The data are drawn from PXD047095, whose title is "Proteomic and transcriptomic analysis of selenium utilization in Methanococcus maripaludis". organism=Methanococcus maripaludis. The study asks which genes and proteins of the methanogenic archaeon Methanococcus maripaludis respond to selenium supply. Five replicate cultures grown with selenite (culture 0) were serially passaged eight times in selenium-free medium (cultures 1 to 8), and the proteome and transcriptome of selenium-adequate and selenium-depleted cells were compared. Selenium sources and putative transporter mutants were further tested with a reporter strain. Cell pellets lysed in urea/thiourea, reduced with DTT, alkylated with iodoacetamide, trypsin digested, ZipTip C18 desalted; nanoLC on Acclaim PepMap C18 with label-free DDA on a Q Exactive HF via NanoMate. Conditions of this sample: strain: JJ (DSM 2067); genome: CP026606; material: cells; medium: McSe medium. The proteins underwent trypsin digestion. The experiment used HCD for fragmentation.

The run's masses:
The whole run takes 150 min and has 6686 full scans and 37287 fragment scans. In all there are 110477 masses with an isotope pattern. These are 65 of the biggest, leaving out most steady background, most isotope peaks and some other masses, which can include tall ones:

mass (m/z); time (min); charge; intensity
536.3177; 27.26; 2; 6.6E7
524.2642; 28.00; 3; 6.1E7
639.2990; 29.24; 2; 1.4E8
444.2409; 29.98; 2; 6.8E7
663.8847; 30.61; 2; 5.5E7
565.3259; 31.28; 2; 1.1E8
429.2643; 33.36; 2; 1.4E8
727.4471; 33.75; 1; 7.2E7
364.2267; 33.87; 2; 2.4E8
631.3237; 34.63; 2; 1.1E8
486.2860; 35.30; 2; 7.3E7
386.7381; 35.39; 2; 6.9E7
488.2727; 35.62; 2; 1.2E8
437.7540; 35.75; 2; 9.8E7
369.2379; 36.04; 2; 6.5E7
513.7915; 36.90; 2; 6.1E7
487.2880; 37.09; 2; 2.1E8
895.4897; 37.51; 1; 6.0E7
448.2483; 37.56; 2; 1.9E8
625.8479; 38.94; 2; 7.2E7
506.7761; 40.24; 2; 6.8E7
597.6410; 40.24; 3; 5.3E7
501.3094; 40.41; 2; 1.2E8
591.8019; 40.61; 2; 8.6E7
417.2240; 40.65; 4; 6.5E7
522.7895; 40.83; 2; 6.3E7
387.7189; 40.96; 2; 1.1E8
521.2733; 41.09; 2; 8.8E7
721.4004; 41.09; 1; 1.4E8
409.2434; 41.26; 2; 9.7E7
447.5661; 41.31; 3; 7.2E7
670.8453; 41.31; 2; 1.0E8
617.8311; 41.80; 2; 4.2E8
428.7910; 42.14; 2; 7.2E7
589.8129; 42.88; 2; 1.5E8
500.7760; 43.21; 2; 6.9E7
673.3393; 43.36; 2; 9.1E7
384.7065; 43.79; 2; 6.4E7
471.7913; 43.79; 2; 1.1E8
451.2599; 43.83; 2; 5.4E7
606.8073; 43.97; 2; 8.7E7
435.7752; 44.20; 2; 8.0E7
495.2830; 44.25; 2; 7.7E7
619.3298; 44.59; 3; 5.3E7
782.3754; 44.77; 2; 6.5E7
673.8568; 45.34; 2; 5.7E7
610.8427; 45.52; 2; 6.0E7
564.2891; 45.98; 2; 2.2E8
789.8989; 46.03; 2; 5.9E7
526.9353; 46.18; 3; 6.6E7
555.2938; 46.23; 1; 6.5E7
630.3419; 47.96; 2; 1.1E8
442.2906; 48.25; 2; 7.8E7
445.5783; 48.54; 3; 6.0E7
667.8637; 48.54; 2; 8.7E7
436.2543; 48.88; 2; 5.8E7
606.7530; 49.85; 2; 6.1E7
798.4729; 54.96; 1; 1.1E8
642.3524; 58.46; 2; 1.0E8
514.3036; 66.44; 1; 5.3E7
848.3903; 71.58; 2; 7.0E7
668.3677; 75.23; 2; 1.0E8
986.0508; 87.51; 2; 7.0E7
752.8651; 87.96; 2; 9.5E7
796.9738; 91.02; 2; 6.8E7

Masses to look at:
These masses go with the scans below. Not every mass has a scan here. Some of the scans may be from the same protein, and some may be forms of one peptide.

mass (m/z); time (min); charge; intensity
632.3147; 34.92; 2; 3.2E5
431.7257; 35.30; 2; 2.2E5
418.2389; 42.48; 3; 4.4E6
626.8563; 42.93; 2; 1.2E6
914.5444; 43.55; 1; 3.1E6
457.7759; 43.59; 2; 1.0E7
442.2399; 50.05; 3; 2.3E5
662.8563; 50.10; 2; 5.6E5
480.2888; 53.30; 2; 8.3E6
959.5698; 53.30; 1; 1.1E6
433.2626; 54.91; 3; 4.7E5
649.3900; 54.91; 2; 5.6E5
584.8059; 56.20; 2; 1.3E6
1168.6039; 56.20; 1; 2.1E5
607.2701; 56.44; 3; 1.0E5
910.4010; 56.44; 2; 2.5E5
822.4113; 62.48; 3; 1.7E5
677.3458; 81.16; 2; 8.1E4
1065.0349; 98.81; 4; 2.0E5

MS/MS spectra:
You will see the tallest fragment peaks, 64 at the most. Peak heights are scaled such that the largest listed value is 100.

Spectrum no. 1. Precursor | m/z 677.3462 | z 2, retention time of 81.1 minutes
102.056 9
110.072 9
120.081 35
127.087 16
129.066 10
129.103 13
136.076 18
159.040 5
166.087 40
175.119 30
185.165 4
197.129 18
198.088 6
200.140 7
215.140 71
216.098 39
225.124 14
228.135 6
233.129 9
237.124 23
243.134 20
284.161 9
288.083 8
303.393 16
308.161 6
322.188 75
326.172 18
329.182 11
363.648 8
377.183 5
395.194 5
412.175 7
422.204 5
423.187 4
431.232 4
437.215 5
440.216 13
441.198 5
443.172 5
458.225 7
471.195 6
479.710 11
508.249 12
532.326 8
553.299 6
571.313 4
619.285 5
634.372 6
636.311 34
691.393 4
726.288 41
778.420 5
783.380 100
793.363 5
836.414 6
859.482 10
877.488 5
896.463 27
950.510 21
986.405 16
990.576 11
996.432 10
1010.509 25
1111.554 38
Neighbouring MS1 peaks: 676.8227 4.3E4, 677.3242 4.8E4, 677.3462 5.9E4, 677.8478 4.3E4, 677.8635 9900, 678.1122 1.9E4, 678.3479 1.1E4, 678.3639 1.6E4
Proposed sequence: EITNIFQADFR
Certainty: 0.99
Peak labels:
102.056 → a1
120.081 → imm F
175.119 → y1
198.088 → internal TN-18
200.140 → internal NI-28
215.140 → a2
216.098 → internal TN
225.124 → b2-18
228.135 → internal NI
243.134 → b2
322.188 → y2
326.172 → b3-18
329.182 → internal ITN
437.215 → y3
440.216 → b4-18
441.198 → b4-17
458.225 → b4
508.249 → y4
553.299 → b5-18
571.313 → b5
619.285 → y5-17
636.311 → y5
783.380 → y6
896.463 → y7
1010.509 → y8
1111.554 → y9

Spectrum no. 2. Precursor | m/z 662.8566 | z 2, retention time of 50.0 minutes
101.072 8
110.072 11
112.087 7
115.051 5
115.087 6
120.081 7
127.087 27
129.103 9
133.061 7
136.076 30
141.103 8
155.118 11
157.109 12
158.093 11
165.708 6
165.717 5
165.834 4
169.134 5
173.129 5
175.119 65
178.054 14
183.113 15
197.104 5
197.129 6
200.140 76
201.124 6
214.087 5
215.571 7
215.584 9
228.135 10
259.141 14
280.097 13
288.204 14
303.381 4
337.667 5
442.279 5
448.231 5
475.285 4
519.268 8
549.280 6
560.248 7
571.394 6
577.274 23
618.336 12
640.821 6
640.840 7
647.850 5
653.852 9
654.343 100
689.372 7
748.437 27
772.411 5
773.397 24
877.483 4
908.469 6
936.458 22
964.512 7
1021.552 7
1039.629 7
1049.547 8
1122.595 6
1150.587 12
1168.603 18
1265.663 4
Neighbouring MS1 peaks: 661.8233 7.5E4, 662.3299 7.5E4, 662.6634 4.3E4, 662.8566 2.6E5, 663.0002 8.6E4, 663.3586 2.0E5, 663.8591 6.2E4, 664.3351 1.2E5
Proposed sequence: RGFSEPVYITR
Certainty: 0.99
Peak labels:
112.087 → imm R-17
120.081 → imm F
136.076 → imm Y
157.109 → y1-18
158.093 → y1-17
169.134 → internal PV-28
175.119 → y1
197.104 → b2-17
197.129 → internal PV
259.141 → y2-17
337.667 → b6^2
448.231 → b4
549.280 → a5
560.248 → b5-17
577.274 → b5
653.852 → p-18^2
654.343 → p-17^2
748.437 → y6
773.397 → b7
877.483 → y7
908.469 → a8
936.458 → b8
964.512 → y8
1021.552 → a9
1049.547 → b9
1122.595 → a10
1150.587 → b10
1168.603 → y10

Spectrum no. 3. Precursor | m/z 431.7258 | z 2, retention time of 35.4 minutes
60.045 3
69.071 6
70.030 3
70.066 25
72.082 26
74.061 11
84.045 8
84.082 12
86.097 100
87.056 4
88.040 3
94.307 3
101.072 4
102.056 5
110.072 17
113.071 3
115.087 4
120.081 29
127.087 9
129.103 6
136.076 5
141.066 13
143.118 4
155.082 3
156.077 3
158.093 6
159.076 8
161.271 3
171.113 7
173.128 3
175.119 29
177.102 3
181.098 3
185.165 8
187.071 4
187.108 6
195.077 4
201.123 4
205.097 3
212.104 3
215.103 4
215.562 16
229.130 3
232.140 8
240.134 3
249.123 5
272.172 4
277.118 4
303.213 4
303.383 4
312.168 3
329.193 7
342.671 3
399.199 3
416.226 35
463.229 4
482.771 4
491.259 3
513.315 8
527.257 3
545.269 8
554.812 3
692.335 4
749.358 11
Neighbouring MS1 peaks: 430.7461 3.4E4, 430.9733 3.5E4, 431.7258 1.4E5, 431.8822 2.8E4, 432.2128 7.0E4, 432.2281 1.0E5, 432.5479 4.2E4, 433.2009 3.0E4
Proposed sequence: IGFEPSGR
Certainty: 0.98
Peak labels:
60.045 → imm S
70.066 → imm P
84.045 → imm E-18
86.097 → imm L/I
102.056 → imm E
120.081 → imm F
143.118 → a2
158.093 → y1-17
171.113 → b2
175.119 → y1
177.102 → internal GF-28
205.097 → internal GF
232.140 → y2
249.123 → internal FE-28
277.118 → internal FE
399.199 → y4-17
416.226 → y4
527.257 → y5-18
545.269 → y5
692.335 → y6
749.358 → y7

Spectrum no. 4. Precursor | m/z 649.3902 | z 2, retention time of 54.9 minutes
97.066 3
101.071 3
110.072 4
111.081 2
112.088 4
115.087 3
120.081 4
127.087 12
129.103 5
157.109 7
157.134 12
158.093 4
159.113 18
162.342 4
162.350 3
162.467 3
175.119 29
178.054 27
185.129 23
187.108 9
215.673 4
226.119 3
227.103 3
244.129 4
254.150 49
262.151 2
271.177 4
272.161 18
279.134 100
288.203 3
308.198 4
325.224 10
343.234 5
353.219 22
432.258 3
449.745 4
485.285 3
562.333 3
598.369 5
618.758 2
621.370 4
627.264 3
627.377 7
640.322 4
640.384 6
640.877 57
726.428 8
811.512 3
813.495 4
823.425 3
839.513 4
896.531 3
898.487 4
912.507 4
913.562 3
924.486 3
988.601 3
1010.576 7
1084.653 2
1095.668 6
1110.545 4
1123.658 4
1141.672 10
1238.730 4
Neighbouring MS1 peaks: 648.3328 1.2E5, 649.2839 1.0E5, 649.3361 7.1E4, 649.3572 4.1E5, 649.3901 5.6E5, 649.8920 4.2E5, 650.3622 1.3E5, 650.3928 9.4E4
Proposed sequence: RGATVIQLGNLR
Certainty: 0.99
Peak labels:
101.071 → imm Q
112.088 → imm R-17
157.109 → y1-18
158.093 → y1-17
175.119 → y1
254.150 → internal ATV-18
271.177 → y2-17
272.161 → internal ATV
288.203 → y2
485.285 → b5
562.333 → b11^2
598.369 → b6
640.384 → p-18^2
640.877 → p-17^2
726.428 → b7
811.512 → a8
813.495 → y7
839.513 → b8
896.531 → b9
1010.576 → b10
1084.653 → y10
1095.668 → a11
1123.658 → b11
1141.672 → y11

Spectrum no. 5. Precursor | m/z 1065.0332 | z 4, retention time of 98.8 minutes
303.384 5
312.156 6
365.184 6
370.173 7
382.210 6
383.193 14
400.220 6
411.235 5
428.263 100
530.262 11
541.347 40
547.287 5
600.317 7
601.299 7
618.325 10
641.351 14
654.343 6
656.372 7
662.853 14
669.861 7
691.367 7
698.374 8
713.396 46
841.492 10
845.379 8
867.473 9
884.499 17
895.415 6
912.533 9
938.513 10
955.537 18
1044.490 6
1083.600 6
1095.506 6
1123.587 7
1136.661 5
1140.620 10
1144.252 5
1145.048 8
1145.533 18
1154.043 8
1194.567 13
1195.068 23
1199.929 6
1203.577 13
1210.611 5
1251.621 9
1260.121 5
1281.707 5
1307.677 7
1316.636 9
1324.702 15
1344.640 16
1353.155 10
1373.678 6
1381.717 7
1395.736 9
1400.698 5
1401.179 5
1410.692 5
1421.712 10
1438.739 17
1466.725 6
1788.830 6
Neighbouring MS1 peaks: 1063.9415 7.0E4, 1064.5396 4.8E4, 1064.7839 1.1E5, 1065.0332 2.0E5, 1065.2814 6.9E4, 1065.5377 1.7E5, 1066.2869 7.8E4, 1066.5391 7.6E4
Proposed sequence: unidentified

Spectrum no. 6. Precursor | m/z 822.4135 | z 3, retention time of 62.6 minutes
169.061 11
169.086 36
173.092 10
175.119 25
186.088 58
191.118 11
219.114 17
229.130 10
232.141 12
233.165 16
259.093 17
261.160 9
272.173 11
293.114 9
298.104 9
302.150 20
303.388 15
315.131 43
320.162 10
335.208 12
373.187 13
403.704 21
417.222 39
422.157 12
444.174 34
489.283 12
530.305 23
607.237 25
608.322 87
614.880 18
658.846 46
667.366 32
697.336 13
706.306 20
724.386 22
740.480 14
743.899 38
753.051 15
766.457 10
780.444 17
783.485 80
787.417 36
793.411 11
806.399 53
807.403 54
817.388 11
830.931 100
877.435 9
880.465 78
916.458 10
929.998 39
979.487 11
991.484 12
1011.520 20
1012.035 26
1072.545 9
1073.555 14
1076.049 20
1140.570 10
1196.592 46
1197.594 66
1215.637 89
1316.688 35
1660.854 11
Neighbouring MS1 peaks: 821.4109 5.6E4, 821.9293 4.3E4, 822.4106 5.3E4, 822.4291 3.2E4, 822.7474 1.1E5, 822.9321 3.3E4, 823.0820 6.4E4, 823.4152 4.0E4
Proposed sequence: NAEEYVVSSGITPSGH(+57.02)IHIGNAR
Certainty: 0.65
Peak labels:
169.061 → b2-17
175.119 → y1
186.088 → b2
229.130 → y2-17
259.093 → internal EE
293.114 → internal EY
298.104 → b3-17
315.131 → b3
417.222 → y4
422.157 → internal EEY
444.174 → b4
530.305 → y5
607.237 → b5
608.322 → y11^2
658.846 → y12^2
667.366 → y6
706.306 → b6
743.899 → y14^2
780.444 → y7
787.417 → y15^2
830.931 → y16^2
880.465 → y17^2
929.998 → y18^2
1076.049 → y20^2
1140.570 → y21^2
1215.637 → y11
1316.688 → y12
1660.854 → y16

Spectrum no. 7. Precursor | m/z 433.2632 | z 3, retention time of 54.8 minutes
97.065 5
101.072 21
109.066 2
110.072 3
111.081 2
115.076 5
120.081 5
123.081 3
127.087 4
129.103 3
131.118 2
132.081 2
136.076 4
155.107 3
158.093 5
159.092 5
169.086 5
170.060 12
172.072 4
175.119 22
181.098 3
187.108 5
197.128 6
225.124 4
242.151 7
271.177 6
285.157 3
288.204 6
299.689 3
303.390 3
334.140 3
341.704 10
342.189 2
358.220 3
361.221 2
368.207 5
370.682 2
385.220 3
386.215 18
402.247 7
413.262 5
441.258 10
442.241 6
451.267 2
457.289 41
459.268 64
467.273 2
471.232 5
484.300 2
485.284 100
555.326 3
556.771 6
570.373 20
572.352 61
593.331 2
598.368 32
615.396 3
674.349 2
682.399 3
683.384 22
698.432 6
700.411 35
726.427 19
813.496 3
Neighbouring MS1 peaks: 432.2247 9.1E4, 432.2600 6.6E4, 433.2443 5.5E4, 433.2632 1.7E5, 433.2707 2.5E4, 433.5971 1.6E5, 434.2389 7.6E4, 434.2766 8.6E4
The same neutral mass as scan 4, in a different charge state and at about the same time. The peaks in common include scan 4's b5, b6, b7, y1, y2 and y7.
Proposed sequence: RGATVIQLGNLR
Certainty: 0.99
Peak labels:
101.072 → imm Q
158.093 → y1-17
172.072 → internal GN
175.119 → y1
242.151 → internal IQ
271.177 → y2-17
285.157 → internal LGN
288.204 → y2
299.689 → b6^2
358.220 → a4
368.207 → b4-18
385.220 → y3-17
386.215 → b4
402.247 → y3
441.258 → y4-18
442.241 → y4-17
457.289 → a5
459.268 → y4
467.273 → b5-18
485.284 → b5
555.326 → y5-17
570.373 → a6
572.352 → y5
598.368 → b6
683.384 → y6-17
698.432 → a7
700.411 → y6
726.427 → b7
813.496 → y7

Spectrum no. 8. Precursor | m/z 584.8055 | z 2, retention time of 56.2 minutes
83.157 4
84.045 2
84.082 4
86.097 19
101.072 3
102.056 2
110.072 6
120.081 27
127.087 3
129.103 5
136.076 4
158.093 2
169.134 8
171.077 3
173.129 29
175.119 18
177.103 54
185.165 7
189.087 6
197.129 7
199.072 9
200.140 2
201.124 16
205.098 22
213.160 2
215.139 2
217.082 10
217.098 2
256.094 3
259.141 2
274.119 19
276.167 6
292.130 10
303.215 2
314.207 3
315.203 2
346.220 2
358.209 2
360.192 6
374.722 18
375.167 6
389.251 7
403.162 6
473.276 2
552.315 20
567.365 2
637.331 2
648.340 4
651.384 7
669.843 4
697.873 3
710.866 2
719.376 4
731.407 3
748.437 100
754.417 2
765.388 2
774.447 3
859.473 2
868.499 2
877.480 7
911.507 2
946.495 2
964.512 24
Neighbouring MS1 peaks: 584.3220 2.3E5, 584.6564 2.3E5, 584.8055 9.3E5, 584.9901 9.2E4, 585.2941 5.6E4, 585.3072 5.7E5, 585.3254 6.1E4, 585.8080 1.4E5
Relative to scan 2, the neutral mass is about 156.10 Da lighter. Shared peaks include scan 2's y1, y6, y7 and y8. Moved by the same mass: that scan's b4 to 292.130 (b3 here).
Proposed sequence: GFSEPVYITR
Certainty: 0.99
Peak labels:
84.045 → imm E-18
86.097 → imm L/I
102.056 → imm E
120.081 → imm F
136.076 → imm Y
158.093 → y1-17
169.134 → internal PV-28
175.119 → y1
177.103 → a2
189.087 → internal SE-28
197.129 → internal PV
199.072 → internal SE-18
205.098 → b2
215.139 → internal IT
217.082 → internal SE
259.141 → y2-17
274.119 → b3-18
276.167 → y2
292.130 → b3
360.192 → internal PVY
374.722 → y6^2
389.251 → y3
403.162 → b4-18
473.276 → internal PVYI
552.315 → y4
651.384 → y5
731.407 → y6-17
748.437 → y6
859.473 → y7-18
877.480 → y7
946.495 → y8-18
964.512 → y8

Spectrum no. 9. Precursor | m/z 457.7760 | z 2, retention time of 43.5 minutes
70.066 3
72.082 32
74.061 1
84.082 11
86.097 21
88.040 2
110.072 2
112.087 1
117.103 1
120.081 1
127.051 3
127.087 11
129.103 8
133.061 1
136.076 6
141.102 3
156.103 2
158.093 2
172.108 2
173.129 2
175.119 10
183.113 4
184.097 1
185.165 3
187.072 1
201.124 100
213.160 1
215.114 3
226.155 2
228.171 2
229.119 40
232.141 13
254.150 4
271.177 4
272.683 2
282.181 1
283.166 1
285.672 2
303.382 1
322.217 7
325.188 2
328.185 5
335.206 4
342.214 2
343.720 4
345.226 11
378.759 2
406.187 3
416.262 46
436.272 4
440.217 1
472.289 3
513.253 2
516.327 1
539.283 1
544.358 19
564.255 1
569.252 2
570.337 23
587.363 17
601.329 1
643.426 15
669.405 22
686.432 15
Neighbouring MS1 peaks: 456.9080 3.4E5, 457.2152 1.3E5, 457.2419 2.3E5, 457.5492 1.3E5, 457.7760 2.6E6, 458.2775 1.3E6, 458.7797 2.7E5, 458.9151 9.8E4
Proposed sequence: DIVK(+43.01)AIGR
Certainty: 0.90
Peak labels:
72.082 → imm V
86.097 → imm L/I
88.040 → a1
112.087 → imm R-17
158.093 → y1-17
175.119 → y1
185.165 → internal IV-28
201.124 → a2
213.160 → internal IV
215.114 → y2-17
229.119 → b2
232.141 → y2
271.177 → internal VK(+43.01)
285.672 → y5-17^2
328.185 → b3
335.206 → y6-17^2
342.214 → internal VK(+43.01)A
343.720 → y6^2
345.226 → y3
416.262 → y4
570.337 → y5-17
587.363 → y5
669.405 → y6-17
686.432 → y6

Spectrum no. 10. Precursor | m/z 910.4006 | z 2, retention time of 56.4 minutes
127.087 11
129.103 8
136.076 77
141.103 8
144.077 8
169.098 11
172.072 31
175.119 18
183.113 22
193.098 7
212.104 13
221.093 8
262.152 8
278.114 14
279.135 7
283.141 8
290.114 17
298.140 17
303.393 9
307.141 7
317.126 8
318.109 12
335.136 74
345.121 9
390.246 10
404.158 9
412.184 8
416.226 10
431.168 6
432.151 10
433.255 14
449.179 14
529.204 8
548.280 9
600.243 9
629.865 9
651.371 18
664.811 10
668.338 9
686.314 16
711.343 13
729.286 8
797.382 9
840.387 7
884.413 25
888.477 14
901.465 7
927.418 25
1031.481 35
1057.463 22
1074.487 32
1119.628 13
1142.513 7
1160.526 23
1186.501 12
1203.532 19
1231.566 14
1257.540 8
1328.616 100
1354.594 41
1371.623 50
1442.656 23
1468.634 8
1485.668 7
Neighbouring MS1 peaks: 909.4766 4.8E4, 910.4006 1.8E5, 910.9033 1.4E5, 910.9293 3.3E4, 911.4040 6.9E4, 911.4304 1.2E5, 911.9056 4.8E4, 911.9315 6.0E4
Proposed sequence: NGYNPAEFSEYDK(+43.01)SR
Certainty: 0.90
Peak labels:
136.076 → imm Y
141.103 → internal PA-28
144.077 → a2
169.098 → internal PA
172.072 → b2
175.119 → y1
193.098 → internal GY-28
212.104 → internal NP
221.093 → internal GY
262.152 → y2
278.114 → internal YN
283.141 → internal NPA
298.140 → internal PAE
307.141 → a3
317.126 → b3-18
318.109 → b3-17
335.136 → b3
412.184 → internal NPAE
416.226 → y3-17
431.168 → b4-18
432.151 → b4-17
433.255 → y3
449.179 → b4
529.204 → b5-17
548.280 → y4
600.243 → b6-17
686.314 → y11^2
711.343 → y5
729.286 → b7-17
840.387 → y6
927.418 → y7
1057.463 → y8-17
1074.487 → y8
1186.501 → y9-17
1203.532 → y9
1257.540 → y10-17
1354.594 → y11-17
1371.623 → y11
1468.634 → y12-17
1485.668 → y12

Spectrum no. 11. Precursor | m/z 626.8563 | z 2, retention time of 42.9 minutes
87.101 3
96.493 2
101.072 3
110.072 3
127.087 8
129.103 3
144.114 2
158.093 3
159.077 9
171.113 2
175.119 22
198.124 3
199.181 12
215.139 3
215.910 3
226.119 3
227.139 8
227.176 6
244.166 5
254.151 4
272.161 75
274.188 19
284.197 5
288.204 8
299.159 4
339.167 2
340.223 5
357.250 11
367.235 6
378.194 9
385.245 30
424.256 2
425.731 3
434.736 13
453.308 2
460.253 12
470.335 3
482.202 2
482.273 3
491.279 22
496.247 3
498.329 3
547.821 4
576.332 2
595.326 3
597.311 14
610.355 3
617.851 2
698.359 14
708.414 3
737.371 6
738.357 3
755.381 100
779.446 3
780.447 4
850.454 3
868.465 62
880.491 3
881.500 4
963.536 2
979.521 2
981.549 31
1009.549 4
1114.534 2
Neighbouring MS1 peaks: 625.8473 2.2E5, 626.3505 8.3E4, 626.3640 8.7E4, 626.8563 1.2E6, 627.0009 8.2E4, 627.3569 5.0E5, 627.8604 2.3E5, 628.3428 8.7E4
Proposed sequence: TGILIGTHGEVR
Certainty: 0.99
Peak labels:
110.072 → imm H
158.093 → y1-17
159.077 → b2
171.113 → internal GI
175.119 → y1
199.181 → internal IL-28
227.176 → internal IL
244.166 → a3
254.151 → b3-18
272.161 → b3
274.188 → y2
284.197 → internal GIL
357.250 → a4
367.235 → b4-18
378.194 → y7^2
385.245 → b4
425.731 → y8-18^2
434.736 → y8^2
460.253 → y4
470.335 → a5
482.273 → y9-18^2
491.279 → y9^2
498.329 → b5
547.821 → y10^2
576.332 → y11^2
597.311 → y5
617.851 → p-18^2
698.359 → y6
737.371 → y7-18
738.357 → y7-17
755.381 → y7
850.454 → y8-18
868.465 → y8
963.536 → y9-18
979.521 → b10
981.549 → y9

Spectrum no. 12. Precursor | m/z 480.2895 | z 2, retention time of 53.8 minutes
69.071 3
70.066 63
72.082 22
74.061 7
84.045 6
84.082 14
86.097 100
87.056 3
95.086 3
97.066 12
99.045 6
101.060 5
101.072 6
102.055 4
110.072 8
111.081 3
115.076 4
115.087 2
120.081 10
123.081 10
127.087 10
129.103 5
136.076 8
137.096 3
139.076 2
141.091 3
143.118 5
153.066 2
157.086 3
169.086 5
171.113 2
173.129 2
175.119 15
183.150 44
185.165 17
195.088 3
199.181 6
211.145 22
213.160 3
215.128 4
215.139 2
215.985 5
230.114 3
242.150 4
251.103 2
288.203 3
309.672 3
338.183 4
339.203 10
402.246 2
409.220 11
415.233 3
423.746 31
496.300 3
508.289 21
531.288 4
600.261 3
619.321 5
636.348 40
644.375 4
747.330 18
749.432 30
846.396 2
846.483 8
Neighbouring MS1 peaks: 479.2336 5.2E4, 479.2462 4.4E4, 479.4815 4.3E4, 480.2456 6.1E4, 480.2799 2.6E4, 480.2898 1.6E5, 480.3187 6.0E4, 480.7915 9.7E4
Proposed sequence: LPLQVAYR
Certainty: 0.99
Peak labels:
70.066 → imm P
72.082 → imm V
84.045 → imm Q-17
86.097 → imm L/I
101.072 → imm Q
136.076 → imm Y
143.118 → internal VA-28
171.113 → internal VA
175.119 → y1
183.150 → a2
211.145 → b2
242.150 → internal LQ
338.183 → y2
339.203 → internal PLQ
409.220 → y3
415.233 → y7-17^2
423.746 → y7^2
508.289 → y4
619.321 → y5-17
636.348 → y5
749.432 → y6
846.483 → y7

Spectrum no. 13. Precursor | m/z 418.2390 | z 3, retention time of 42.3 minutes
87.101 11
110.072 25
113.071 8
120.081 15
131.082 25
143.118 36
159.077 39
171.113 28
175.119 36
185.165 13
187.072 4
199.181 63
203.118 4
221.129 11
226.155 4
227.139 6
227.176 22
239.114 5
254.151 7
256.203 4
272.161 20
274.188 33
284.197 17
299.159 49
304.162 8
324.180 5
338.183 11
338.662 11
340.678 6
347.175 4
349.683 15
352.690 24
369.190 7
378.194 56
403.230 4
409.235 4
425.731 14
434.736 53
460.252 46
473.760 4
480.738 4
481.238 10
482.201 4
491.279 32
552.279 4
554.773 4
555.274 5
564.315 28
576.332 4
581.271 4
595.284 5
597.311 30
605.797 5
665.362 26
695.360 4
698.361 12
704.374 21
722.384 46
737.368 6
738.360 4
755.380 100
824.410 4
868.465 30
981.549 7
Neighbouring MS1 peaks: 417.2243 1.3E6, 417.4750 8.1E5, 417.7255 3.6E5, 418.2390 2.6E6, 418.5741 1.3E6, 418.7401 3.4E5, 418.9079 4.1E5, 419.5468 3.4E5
Same neutral mass as scan 11, at another charge. Shared peaks include scan 11's y6, y7, y7^2, y8, y8^2, y9, y9^2 and y11^2.
Proposed sequence: TGILIGTHGEVR
Certainty: 0.99
Peak labels:
110.072 → imm H
131.082 → a2
143.118 → internal GI-28
159.077 → b2
171.113 → internal GI
175.119 → y1
187.072 → internal GE
199.181 → internal IL-28
227.176 → internal IL
239.114 → internal TH
254.151 → b3-18
272.161 → b3
274.188 → y2
284.197 → internal GIL
299.159 → y5^2
340.678 → y6-18^2
349.683 → y6^2
369.190 → y7-18^2
378.194 → y7^2
403.230 → y3
425.731 → y8-18^2
434.736 → y8^2
460.252 → y4
491.279 → y9^2
576.332 → y11^2
597.311 → y5
698.361 → y6
737.368 → y7-18
738.360 → y7-17
755.380 → y7
868.465 → y8
981.549 → y9

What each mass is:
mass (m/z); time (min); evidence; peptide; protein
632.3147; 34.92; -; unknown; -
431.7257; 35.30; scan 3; IGFEPSGR; tyrS
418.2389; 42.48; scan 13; TGILIGTHGEVR; RNA-processing protein (A0A7J9P5L3)
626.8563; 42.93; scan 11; TGILIGTHGEVR; RNA-processing protein (A0A7J9P5L3)
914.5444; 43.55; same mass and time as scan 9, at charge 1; DIVK(+43.01)AIGR; RNA-processing protein (A0A7J9P5L3)
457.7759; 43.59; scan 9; DIVK(+43.01)AIGR; RNA-processing protein (A0A7J9P5L3)
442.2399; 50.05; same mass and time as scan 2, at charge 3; RGFSEPVYITR; Uncharacterized protein (A0A7J9NJY9)
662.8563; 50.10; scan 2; RGFSEPVYITR; Uncharacterized protein (A0A7J9NJY9)
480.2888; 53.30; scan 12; LPLQVAYR; lysS
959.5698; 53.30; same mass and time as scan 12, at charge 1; LPLQVAYR; lysS
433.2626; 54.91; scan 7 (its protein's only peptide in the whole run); RGATVIQLGNLR; ATPase (A0A8T4CN24) (rests on one peptide)
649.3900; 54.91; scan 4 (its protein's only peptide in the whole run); RGATVIQLGNLR; ATPase (A0A8T4CN24) (rests on one peptide)
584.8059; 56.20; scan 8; GFSEPVYITR; Uncharacterized protein (A0A7J9NJY9)
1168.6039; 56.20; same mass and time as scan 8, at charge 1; GFSEPVYITR; Uncharacterized protein (A0A7J9NJY9)
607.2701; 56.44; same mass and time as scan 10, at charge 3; NGYNPAEFSEYDK(+43.01)SR; lysS
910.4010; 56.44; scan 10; NGYNPAEFSEYDK(+43.01)SR; lysS
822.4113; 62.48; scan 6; NAEEYVVSSGITPSGH(+57.02)IHIGNAR (uncertain); lysS, if the peptide is right
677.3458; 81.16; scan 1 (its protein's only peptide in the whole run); EITNIFQADFR; 50S ribosomal protein L11 methyltransferase (A0A7J9NM70) (rests on one peptide)
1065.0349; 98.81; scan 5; unknown; -

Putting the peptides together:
- Scans 2 and 8: 2 peptides of Uncharacterized protein (HNP87_001794, A0A7J9NJY9). These scans cover residues 35-45 of its 117 residues.
- Scans 9, 11 and 13: 2 peptides of RNA-processing protein (H0S71_08040, A0A7J9P5L3). These scans cover residues 15-26 and 64-71 of its 184 residues.
- Scans 10 and 12: 2 peptides of Lysine--tRNA ligase (lysS, P0CW66). These scans cover residues 369-376 and 405-419 of its 533 residues. Scan 6 may belong here too.